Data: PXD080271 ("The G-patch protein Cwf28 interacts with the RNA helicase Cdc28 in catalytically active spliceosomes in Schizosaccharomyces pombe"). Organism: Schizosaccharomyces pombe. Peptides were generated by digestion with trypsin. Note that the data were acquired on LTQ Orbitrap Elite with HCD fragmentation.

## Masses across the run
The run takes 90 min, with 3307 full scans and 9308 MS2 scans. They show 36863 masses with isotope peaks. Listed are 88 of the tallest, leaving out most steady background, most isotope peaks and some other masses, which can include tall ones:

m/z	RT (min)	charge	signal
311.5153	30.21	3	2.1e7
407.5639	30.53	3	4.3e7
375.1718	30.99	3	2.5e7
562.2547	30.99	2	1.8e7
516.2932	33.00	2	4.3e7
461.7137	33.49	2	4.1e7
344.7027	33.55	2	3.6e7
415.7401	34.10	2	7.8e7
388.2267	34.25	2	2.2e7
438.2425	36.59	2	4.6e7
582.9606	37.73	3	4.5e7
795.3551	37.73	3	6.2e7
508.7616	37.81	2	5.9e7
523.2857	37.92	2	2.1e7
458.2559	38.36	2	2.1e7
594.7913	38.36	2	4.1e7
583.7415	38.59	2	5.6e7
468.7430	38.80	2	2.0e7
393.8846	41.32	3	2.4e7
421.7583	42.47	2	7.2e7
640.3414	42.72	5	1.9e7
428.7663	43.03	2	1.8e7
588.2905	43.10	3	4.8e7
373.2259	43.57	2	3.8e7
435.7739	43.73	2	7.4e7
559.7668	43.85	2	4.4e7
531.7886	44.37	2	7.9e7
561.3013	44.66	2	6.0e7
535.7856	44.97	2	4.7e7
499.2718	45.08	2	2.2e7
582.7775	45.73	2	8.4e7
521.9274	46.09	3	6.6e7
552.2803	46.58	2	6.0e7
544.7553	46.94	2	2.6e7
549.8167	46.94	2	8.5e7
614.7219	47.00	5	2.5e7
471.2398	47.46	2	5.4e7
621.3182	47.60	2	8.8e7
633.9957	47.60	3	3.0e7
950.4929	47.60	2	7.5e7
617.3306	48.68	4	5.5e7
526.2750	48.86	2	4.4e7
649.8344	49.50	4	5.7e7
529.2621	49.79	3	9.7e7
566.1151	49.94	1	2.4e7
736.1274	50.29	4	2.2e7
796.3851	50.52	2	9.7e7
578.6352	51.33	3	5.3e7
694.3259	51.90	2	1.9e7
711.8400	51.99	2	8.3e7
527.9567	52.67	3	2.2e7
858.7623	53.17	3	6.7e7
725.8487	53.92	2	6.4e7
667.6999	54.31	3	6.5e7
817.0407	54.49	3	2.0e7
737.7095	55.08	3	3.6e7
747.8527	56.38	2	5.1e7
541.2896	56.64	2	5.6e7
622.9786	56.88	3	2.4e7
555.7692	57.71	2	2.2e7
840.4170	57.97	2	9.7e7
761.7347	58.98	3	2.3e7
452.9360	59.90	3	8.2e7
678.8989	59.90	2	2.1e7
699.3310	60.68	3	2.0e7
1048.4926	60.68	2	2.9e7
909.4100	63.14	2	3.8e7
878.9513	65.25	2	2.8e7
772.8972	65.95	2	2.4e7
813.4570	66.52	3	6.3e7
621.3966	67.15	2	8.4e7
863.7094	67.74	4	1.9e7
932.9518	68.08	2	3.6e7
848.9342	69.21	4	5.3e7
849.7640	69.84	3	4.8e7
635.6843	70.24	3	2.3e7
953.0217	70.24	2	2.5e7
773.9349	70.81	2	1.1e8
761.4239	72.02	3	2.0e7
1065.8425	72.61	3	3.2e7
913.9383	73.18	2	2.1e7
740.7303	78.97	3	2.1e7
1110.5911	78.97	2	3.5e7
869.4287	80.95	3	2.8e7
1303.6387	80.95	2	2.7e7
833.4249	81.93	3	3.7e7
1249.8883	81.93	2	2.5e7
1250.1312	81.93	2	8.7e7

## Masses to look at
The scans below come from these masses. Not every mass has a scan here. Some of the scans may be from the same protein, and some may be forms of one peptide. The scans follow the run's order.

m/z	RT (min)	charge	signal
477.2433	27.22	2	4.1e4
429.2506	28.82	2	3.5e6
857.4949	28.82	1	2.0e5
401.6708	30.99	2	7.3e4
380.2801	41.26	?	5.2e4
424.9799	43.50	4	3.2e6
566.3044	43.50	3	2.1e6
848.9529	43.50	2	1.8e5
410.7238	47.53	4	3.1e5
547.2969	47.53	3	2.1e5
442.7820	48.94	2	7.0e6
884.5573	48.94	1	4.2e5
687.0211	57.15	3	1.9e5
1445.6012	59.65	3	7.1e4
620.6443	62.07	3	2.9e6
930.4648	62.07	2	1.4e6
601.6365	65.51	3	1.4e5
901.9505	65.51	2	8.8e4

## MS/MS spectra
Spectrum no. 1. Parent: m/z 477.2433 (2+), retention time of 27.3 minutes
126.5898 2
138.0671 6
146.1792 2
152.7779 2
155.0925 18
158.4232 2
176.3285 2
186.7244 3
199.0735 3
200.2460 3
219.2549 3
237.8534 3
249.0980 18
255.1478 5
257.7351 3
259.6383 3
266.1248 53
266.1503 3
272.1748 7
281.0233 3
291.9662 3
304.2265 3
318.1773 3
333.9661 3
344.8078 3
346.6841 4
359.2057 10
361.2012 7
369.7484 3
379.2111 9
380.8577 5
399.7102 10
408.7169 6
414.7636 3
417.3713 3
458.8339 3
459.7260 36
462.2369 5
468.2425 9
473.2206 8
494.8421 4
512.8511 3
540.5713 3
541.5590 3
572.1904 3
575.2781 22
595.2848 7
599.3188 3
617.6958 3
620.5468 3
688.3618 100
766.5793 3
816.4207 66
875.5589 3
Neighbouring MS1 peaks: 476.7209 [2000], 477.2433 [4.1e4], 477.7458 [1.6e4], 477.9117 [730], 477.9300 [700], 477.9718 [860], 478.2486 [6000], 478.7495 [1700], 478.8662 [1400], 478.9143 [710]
Assignment: HQLSESPR
Assignment confidence: 99%
Assigned peaks: 249.10: b2-NH3 | 255.15: y2-NH3 | 266.12: b2 | 272.17: y2 | 359.21: y3 | 361.20: b3-H2O | 379.21: b3 | 399.71: y7-H2O++ | 408.72: y7++ | 468.24: parent-H2O++ | 575.28: y5 | 595.28: b5 | 688.36: y6 | 816.42: y7

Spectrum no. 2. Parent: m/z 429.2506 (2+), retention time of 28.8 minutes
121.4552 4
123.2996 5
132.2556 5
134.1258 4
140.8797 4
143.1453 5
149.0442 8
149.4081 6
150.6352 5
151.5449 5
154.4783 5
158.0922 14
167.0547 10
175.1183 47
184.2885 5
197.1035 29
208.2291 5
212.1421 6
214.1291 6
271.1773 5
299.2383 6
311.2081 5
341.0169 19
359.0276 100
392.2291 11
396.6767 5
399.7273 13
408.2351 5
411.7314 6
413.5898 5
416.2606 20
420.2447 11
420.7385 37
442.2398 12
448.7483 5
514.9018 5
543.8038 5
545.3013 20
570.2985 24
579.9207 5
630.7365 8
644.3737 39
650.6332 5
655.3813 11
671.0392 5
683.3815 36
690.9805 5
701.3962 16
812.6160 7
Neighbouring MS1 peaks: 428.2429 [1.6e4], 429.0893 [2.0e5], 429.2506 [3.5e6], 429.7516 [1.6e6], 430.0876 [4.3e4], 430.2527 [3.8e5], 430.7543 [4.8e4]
Assignment: GRVEQLR
Assignment confidence: 99%
Assigned peaks: 158.09: y1-NH3 | 175.12: y1 | 197.10: b2-NH3 | 214.13: b2 | 271.18: y2-NH3 | 392.23: y6-NH3++ | 416.26: y3 | 420.24: parent-H2O++ | 420.74: parent-NH3++ | 442.24: b4 | 545.30: y4 | 570.30: b5 | 644.37: y5 | 683.38: b6

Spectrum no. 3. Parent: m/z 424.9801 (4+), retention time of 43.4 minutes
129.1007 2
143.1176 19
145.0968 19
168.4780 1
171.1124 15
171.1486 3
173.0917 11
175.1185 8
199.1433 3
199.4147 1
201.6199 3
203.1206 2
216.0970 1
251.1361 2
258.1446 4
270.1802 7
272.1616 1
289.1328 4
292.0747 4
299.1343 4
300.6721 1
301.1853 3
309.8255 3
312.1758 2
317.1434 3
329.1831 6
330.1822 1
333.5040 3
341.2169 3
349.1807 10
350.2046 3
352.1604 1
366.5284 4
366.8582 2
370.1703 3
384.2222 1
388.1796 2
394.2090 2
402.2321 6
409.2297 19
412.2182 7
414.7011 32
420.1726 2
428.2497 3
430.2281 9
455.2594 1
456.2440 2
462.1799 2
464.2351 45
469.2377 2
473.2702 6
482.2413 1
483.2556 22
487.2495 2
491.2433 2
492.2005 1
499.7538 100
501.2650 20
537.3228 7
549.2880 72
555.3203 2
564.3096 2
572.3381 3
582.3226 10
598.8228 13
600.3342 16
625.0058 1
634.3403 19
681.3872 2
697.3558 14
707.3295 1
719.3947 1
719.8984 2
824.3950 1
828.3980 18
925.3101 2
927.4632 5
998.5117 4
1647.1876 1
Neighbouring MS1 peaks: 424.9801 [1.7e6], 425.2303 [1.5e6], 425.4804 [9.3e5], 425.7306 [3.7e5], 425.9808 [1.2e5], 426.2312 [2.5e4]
Assignment: TASGIAVVAVMC[Carbamidomethyl]KPHR
Assignment confidence: 99%
Assigned peaks: 143.12: GI-CO internal | 145.10: a2 | 171.11: GI internal | 171.15: VV-CO internal | 173.09: b2 | 175.12: y1 | 199.14: VV internal | 216.10: ASG internal | 258.14: SGI internal | 270.18: AVV internal | 289.13: C[Carbamidomethyl]K internal | 299.13: b4-H2O | 309.83: y7+++ | 312.18: y2 | 317.14: b4 | 329.18: ASGI internal | 333.50: y8+++ | 341.22: GIAV internal | 349.18: y5++ | 366.53: y9+++ | 402.23: a5 | 409.23: y3 | 412.22: b5-H2O | 414.70: y6++ | 420.17: MC[Carbamidomethyl]K internal | 430.23: b5 | 462.18: AVMC[Carbamidomethyl] internal | 464.24: y7++ | 473.27: a6 | 483.26: b6-H2O | 491.24: y8-NH3++ | 499.75: y8++ | 501.27: b6 | 537.32: y4 | 549.29: y9++ | 572.34: a7 | 582.32: b7-H2O | 598.82: y10++ | 600.33: b7 | 634.34: y11++ | 681.39: b8-H2O | 697.36: y5 | 719.39: y13++ | 828.40: y6 | 927.46: y7

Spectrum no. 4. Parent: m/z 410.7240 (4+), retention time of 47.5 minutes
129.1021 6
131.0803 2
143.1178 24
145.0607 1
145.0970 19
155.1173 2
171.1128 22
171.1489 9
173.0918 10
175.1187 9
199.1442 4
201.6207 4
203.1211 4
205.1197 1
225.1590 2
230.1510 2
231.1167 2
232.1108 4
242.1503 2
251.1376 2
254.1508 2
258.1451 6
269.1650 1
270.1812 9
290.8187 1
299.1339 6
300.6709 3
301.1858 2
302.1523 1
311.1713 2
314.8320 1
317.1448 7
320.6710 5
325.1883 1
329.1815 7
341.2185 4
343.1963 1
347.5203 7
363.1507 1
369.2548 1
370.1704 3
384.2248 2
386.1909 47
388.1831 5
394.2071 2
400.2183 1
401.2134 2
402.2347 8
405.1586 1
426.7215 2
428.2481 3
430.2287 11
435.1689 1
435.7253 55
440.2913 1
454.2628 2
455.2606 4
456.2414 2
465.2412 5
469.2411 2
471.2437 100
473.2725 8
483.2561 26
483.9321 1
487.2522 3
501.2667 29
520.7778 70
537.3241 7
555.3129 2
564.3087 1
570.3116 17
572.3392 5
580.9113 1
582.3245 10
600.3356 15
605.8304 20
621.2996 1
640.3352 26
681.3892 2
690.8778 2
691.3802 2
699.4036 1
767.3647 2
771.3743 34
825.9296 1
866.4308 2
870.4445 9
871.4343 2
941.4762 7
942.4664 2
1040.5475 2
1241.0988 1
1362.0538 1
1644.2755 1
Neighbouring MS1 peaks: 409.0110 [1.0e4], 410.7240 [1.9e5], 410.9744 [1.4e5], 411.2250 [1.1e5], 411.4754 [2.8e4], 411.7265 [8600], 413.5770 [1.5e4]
Relative to scan 3, this peptide measures about 57.02 Da lighter. Recurring here: that scan's b2, b4, b5, b6, b7, y1 and y4. Moved by the same mass, divided by the ion's charge: scan 3's y5 to 640.34, y5++ to 320.67, y6 to 771.37, y6++ to 386.19, y7 to 870.44.
Assignment: TASGIAVVAVMCKPHR
Assignment confidence: 99%
Assigned peaks: 143.12: GI-CO internal | 145.06: SG internal | 145.10: a2 | 171.11: GI internal | 171.15: VV-CO internal | 173.09: b2 | 175.12: y1 | 199.14: VV internal | 203.12: VM-CO internal | 205.12: y3++ | 231.12: VM internal | 232.11: CK internal | 242.15: GIA internal | 258.15: SGI internal | 269.17: y4++ | 270.18: AVV internal | 290.82: y7+++ | 299.13: b4-H2O | 302.15: AVM internal | 317.14: b4 | 320.67: y5++ | 329.18: ASGI internal | 341.22: GIAV internal | 347.52: y9+++ | 363.15: MCK internal | 386.19: y6++ | 402.23: a5 | 405.16: AVMC internal | 430.23: b5 | 435.73: y7++ | 471.24: y8++ | 473.27: a6 | 483.26: b6-H2O | 501.27: b6 | 520.78: y9++ | 537.32: y4 | 570.31: y10++ | 572.34: a7 | 582.32: b7-H2O | 600.34: b7 | 605.83: y11++ | 640.34: y5 | 681.39: b8-H2O | 690.88: y13++ | 691.38: y13++ isotope | 699.40: b8 | 771.37: y6 | 870.44: y7 | 941.48: y8 | 1040.55: y9

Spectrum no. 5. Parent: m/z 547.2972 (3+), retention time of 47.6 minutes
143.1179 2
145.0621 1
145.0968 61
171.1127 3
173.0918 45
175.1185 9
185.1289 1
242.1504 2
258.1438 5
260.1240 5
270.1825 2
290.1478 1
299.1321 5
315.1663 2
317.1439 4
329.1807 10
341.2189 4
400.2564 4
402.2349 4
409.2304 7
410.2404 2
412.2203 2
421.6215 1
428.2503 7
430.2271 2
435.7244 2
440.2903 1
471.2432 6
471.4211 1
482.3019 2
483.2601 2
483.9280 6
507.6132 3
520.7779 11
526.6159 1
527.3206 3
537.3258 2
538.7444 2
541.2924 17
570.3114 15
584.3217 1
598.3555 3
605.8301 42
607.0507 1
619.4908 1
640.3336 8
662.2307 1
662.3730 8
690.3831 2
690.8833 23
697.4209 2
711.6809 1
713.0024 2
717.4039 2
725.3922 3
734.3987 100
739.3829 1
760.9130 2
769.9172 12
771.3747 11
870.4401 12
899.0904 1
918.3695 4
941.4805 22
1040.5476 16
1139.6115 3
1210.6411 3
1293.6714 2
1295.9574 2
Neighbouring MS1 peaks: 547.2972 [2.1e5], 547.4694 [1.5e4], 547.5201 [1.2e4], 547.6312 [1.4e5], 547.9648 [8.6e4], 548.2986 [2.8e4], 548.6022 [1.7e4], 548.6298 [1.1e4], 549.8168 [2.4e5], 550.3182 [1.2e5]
The same neutral mass as scan 4, at another charge and at about the same time. The peaks in common include that scan's y7++, y8, y8++, y9, y9++, y10++, y11++ and y13++.
Assignment: TASGIAVVAVMCKPHR
Assignment confidence: 99%
Assigned peaks: 143.12: GI-CO internal | 145.06: SG internal | 145.10: a2 | 171.11: GI internal | 173.09: b2 | 175.12: y1 | 185.13: IA internal | 242.15: GIA internal | 258.14: SGI internal | 260.12: b3 | 270.18: AVV internal | 299.13: b4-H2O | 317.14: b4 | 329.18: ASGI internal | 341.22: GIAV internal | 402.23: a5 | 409.23: y3 | 412.22: b5-H2O | 430.23: b5 | 435.72: y7++ | 471.24: y8++ | 483.26: b6-H2O | 520.78: y9++ | 537.33: y4 | 541.29: parent-H2O+++ | 570.31: y10++ | 605.83: y11++ | 640.33: y5 | 662.37: y12++ | 690.88: y13++ | 725.39: y14-H2O++ | 734.40: y14++ | 760.91: y15-H2O++ | 769.92: y15++ | 771.37: y6 | 870.44: y7 | 941.48: y8 | 1040.55: y9 | 1139.61: y10

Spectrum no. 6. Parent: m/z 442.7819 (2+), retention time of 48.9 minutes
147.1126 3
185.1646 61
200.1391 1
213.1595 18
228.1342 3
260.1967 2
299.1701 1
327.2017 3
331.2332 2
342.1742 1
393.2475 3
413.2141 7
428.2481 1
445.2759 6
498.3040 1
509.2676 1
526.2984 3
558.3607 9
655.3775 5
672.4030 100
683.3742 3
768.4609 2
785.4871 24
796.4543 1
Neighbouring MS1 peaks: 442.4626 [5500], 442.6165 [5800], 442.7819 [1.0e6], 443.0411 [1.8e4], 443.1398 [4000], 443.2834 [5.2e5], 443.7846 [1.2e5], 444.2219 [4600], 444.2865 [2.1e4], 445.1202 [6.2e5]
Assignment: VINLNALK
Assignment confidence: 99%
Assigned peaks: 147.11: y1 | 185.16: a2 | 200.14: IN-CO internal | 213.16: b2 | 228.13: IN internal | 260.20: y2 | 299.17: LNA internal | 327.20: b3 | 331.23: y3 | 342.17: NLN internal | 393.25: y7++ | 413.21: NLNA internal | 428.25: y4-NH3 | 445.28: y4 | 558.36: y5 | 655.38: y6-NH3 | 672.40: y6 | 768.46: y7-NH3 | 785.49: y7

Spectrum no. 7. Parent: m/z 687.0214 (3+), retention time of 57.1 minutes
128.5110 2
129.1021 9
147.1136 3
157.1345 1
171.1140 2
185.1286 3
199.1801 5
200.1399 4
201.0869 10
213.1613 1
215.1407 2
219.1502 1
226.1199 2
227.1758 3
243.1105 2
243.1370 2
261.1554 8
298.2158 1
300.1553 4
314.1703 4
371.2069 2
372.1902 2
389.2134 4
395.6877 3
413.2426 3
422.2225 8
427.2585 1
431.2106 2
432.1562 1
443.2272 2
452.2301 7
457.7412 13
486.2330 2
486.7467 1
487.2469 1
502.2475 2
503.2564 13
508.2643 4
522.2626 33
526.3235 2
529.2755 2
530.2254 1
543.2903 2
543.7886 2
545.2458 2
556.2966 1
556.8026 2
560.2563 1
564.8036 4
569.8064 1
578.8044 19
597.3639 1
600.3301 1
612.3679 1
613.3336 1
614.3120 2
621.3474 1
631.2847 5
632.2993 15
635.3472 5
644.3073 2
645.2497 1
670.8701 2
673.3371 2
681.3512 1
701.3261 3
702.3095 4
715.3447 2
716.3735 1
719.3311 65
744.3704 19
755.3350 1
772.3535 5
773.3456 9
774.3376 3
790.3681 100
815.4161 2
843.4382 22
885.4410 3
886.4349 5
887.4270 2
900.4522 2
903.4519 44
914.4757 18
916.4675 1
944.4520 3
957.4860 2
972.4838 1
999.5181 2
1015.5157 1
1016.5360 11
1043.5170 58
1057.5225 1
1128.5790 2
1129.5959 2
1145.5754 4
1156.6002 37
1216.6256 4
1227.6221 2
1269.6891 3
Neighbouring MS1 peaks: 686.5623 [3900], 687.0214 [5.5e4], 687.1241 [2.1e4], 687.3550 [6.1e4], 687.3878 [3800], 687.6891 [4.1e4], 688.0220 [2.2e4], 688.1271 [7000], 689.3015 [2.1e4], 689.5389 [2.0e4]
Assignment: AKAC[Carbamidomethyl]AEIVAELIASENQNK
Assignment confidence: 99%
Assigned peaks: 129.10: y1-H2O | 147.11: y1 | 157.13: IA-CO internal | 171.11: VA internal | 185.13: IA internal | 199.18: LI-CO internal | 200.14: b2 | 201.09: AE internal | 213.16: IV internal | 227.18: LI internal | 243.11: b5-NH3++ | 261.16: y2 | 300.16: VAE internal | 314.17: AEI internal | 372.19: y3-NH3 | 389.21: y3 | 395.69: y7++ | 422.22: b8++ | 431.21: b4 | 432.16: AC[Carbamidomethyl]AE internal | 443.23: y8-H2O++ | 452.23: y8++ | 457.74: b9++ | 486.23: y4-NH3 | 502.25: b5 | 503.26: y4 | 522.26: b10++ | 578.80: b11++ | 631.28: b6 | 632.30: y5 | 635.35: b12++ | 670.87: b13++ | 681.35: parent-NH3+++ | 701.33: y6-H2O | 702.31: y6-NH3 | 716.37: a7 | 719.33: y6 | 744.37: b7 | 772.35: y7-H2O | 773.35: y7-NH3 | 790.37: y7 | 843.44: b8 | 885.44: y8-H2O | 903.45: y8 | 914.48: b9 | 999.52: y9-NH3 | 1016.54: y9 | 1043.52: b10 | 1145.58: y10 | 1156.60: b11 | 1216.63: y11 | 1269.69: b12

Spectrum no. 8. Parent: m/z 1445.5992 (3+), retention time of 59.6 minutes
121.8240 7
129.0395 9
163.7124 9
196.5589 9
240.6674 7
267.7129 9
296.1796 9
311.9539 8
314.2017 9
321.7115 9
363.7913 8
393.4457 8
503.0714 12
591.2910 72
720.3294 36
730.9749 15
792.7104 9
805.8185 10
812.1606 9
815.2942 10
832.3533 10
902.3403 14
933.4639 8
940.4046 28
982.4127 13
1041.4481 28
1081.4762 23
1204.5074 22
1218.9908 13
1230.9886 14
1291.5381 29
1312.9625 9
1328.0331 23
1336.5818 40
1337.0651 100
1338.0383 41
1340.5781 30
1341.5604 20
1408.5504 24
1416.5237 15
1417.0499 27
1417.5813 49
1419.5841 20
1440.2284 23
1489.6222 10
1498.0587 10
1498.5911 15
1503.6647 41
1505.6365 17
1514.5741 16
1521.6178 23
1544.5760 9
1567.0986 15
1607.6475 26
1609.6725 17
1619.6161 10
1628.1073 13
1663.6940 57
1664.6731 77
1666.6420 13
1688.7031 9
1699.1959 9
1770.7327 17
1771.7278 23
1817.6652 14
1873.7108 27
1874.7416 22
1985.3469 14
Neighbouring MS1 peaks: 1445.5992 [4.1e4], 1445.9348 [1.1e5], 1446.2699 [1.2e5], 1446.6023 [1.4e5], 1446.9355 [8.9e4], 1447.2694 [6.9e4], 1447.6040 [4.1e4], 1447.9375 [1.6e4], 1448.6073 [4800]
Assignment: C[Carbamidomethyl]PHIAMTGNVC[Carbamidomethyl]VYC[Carbamidomethyl]PGGPDSDFEYSTQSYTGYEPTSMR
Assignment confidence: 90%
Assigned peaks: 591.29: y5 | 720.33: y6 | 832.35: b14++ | 940.40: y8 | 982.41: b9 | 1041.45: y9 | 1081.48: b10 | 1204.51: y10 | 1230.99: y21++ | 1291.54: y11 | 1328.03: y24-NH3++ | 1336.58: y24++ | 1340.58: b12 | 1419.58: y12 | 1503.66: b13 | 1663.69: b14 | 1770.73: y15 | 1771.73: y15 isotope | 1874.74: b17

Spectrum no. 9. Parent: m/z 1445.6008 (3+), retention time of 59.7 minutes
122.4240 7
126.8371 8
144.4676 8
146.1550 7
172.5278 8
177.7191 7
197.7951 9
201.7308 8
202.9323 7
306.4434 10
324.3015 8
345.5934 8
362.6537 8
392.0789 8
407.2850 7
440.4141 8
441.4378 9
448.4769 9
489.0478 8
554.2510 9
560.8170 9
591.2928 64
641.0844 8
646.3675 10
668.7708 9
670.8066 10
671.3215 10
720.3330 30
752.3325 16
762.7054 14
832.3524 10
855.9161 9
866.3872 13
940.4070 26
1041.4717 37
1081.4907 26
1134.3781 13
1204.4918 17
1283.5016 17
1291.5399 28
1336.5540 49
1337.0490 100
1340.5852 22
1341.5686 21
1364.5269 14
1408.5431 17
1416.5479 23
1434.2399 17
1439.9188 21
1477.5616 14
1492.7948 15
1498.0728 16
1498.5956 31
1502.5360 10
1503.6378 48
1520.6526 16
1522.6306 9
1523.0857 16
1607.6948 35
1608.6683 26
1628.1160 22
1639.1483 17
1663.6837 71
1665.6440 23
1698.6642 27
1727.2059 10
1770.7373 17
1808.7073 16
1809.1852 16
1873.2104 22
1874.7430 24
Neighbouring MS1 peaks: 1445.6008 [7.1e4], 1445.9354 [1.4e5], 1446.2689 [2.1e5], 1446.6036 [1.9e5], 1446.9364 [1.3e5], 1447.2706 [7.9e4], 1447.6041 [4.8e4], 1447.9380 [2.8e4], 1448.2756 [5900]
Same precursor as scan 8 and at about the same time. Recurring here: scan 8's b17, y5, y6, y8, y9, y11, y15 and y24++.
Assignment: C[Carbamidomethyl]PHIAMTGNVC[Carbamidomethyl]VYC[Carbamidomethyl]PGGPDSDFEYSTQSYTGYEPTSMR
Assignment confidence: 90%
Assigned peaks: 591.29: y5 | 670.81: b12++ | 720.33: y6 | 752.33: b13++ | 832.35: b14++ | 866.39: y7-NH3 | 940.41: y8 | 1041.47: y9 | 1081.49: b10 | 1291.54: y11 | 1336.55: y24++ | 1337.05: y24++ isotope | 1340.59: b12 | 1364.53: b24++ | 1416.55: y25++ | 1439.92: parent-NH3+++ | 1503.64: b13 | 1520.65: y13 | 1522.63: b27++ | 1607.69: y14 | 1639.15: b29-NH3++ | 1663.68: b14 | 1770.74: y15 | 1874.74: b17

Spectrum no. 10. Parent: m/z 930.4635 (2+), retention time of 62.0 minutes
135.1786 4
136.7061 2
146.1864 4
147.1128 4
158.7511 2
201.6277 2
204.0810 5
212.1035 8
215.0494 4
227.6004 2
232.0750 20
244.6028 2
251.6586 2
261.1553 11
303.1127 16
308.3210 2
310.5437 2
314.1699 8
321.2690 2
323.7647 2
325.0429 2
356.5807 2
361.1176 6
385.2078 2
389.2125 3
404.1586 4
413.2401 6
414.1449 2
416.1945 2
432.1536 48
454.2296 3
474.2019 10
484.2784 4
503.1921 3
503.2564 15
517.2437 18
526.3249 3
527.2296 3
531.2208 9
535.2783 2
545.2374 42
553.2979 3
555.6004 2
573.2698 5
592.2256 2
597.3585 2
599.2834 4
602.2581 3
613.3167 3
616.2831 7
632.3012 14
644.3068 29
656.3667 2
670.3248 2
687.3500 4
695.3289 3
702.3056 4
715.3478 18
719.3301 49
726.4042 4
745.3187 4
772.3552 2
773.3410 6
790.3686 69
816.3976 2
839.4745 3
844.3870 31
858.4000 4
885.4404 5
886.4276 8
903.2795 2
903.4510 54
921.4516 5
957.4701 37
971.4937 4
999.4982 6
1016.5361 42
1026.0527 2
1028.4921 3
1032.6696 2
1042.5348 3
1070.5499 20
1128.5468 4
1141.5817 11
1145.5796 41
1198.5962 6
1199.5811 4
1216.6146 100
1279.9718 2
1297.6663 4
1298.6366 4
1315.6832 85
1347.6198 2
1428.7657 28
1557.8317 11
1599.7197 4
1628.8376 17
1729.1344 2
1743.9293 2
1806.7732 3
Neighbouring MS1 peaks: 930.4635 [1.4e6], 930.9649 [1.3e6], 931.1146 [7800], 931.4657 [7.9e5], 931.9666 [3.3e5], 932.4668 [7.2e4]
Relative to scan 7, the neutral mass is about 199.13 Da lighter. Recurring here: that scan's y4, y5, y6, y7, y8, y9, y10 and y11. Moved by the same mass: that scan's b4 to 232.08 (b2 here), b5 to 303.11 (b3 here), b6 to 432.15 (b4 here), b7 to 545.24 (b5 here), b8 to 644.31 (b6 here).
Assignment: AC[Carbamidomethyl]AEIVAELIASENQNK
Assignment confidence: 99%
Assigned peaks: 147.11: y1 | 204.08: a2 | 232.08: b2 | 261.16: y2 | 303.11: b3 | 314.17: AEI internal | 361.12: C[Carbamidomethyl]AE internal | 389.21: y3 | 404.16: a4 | 413.24: AEIV internal | 414.14: b4-H2O | 432.15: b4 | 474.20: C[Carbamidomethyl]AEI internal | 503.26: y4 | 517.24: a5 | 527.23: b5-H2O | 545.24: b5 | 632.30: y5 | 644.31: b6 | 687.35: a7 | 702.31: y6-NH3 | 715.35: b7 | 719.33: y6 | 772.36: y7-H2O | 773.34: y7-NH3 | 790.37: y7 | 844.39: b8 | 885.44: y8-H2O | 886.43: y8-NH3 | 903.45: y8 | 921.45: parent-H2O++ | 957.47: b9 | 1016.54: y9 | 1070.55: b10 | 1128.55: y10-NH3 | 1141.58: b11 | 1145.58: y10 | 1198.60: y11-H2O | 1199.58: y11-NH3 | 1216.61: y11 | 1297.67: y12-H2O | 1315.68: y12 | 1428.77: y13 | 1628.84: y15

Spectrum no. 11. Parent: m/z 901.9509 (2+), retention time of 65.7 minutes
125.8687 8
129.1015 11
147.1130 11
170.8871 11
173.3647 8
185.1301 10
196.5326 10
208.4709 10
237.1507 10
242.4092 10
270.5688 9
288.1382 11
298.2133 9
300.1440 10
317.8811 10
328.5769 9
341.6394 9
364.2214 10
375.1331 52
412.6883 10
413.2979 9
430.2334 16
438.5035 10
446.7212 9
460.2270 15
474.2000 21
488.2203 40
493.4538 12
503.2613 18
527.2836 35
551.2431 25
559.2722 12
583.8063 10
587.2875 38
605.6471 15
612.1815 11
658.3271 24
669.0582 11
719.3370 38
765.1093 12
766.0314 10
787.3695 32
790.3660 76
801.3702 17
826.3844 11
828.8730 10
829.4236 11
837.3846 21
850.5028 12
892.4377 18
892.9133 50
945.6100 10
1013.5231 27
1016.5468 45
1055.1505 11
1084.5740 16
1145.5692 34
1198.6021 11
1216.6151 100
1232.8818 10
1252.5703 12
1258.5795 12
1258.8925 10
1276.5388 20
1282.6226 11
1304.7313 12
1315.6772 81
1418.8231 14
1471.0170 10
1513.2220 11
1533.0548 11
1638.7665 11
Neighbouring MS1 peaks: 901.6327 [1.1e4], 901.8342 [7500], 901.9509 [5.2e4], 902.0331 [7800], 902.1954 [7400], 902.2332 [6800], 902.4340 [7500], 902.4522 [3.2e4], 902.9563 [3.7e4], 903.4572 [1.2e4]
Against scan 10, the neutral mass is about 57.03 Da lighter. Recurring here: scan 10's y1, y4, y6, y7, y9, y10, y11 and y12. Moved by the same mass: that scan's b4 to 375.13, b5 to 488.22, b6 to 587.29, b7 to 658.33, b8 to 787.37.
Assignment: ACAEIVAELIASENQNK
Assignment confidence: 99%
Assigned peaks: 129.10: y1-H2O | 147.11: y1 | 185.13: IA internal | 298.21: LIA internal | 375.13: b4 | 460.23: a5 | 488.22: b5 | 503.26: y4 | 587.29: b6 | 658.33: b7 | 719.34: y6 | 787.37: b8 | 790.37: y7 | 1013.52: b10 | 1016.55: y9 | 1084.57: b11 | 1145.57: y10 | 1198.60: y11-H2O | 1216.62: y11 | 1282.62: b13-H2O | 1315.68: y12 | 1638.77: b16-H2O

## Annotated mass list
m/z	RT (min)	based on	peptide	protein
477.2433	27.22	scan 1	HQLSESPR	elp3
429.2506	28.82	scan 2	GRVEQLR	elp3
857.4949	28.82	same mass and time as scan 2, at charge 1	GRVEQLR	elp3
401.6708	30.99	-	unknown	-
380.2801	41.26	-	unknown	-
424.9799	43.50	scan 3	TASGIAVVAVMC[Carbamidomethyl]KPHR	elp3
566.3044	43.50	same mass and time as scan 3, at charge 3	TASGIAVVAVMC[Carbamidomethyl]KPHR	elp3
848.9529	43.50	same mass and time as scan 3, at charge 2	TASGIAVVAVMC[Carbamidomethyl]KPHR	elp3
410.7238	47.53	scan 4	TASGIAVVAVMCKPHR	elp3
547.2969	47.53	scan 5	TASGIAVVAVMCKPHR	elp3
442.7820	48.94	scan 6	VINLNALK	elp3
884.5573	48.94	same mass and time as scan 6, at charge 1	VINLNALK	elp3
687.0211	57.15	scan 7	AKAC[Carbamidomethyl]AEIVAELIASENQNK	elp3
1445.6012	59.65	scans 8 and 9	C[Carbamidomethyl]PHIAMTGNVC[Carbamidomethyl]VYC[Carbamidomethyl]PGGPDSDFEYSTQSYTGYEPTSMR	elp3
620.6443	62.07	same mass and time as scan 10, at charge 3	AC[Carbamidomethyl]AEIVAELIASENQNK	elp3
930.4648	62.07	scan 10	AC[Carbamidomethyl]AEIVAELIASENQNK	elp3
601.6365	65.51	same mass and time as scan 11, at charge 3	ACAEIVAELIASENQNK	elp3
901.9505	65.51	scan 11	ACAEIVAELIASENQNK	elp3

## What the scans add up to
- Scans 1, 2, 3, 4, 5, 6, 7, 8, 9, 10 and 11: 7 peptides of Elongator complex protein 3 (elp3, O14023). These scans cover residues 11-37, 44-51, 80-133 and 147-153 of its 544 residues.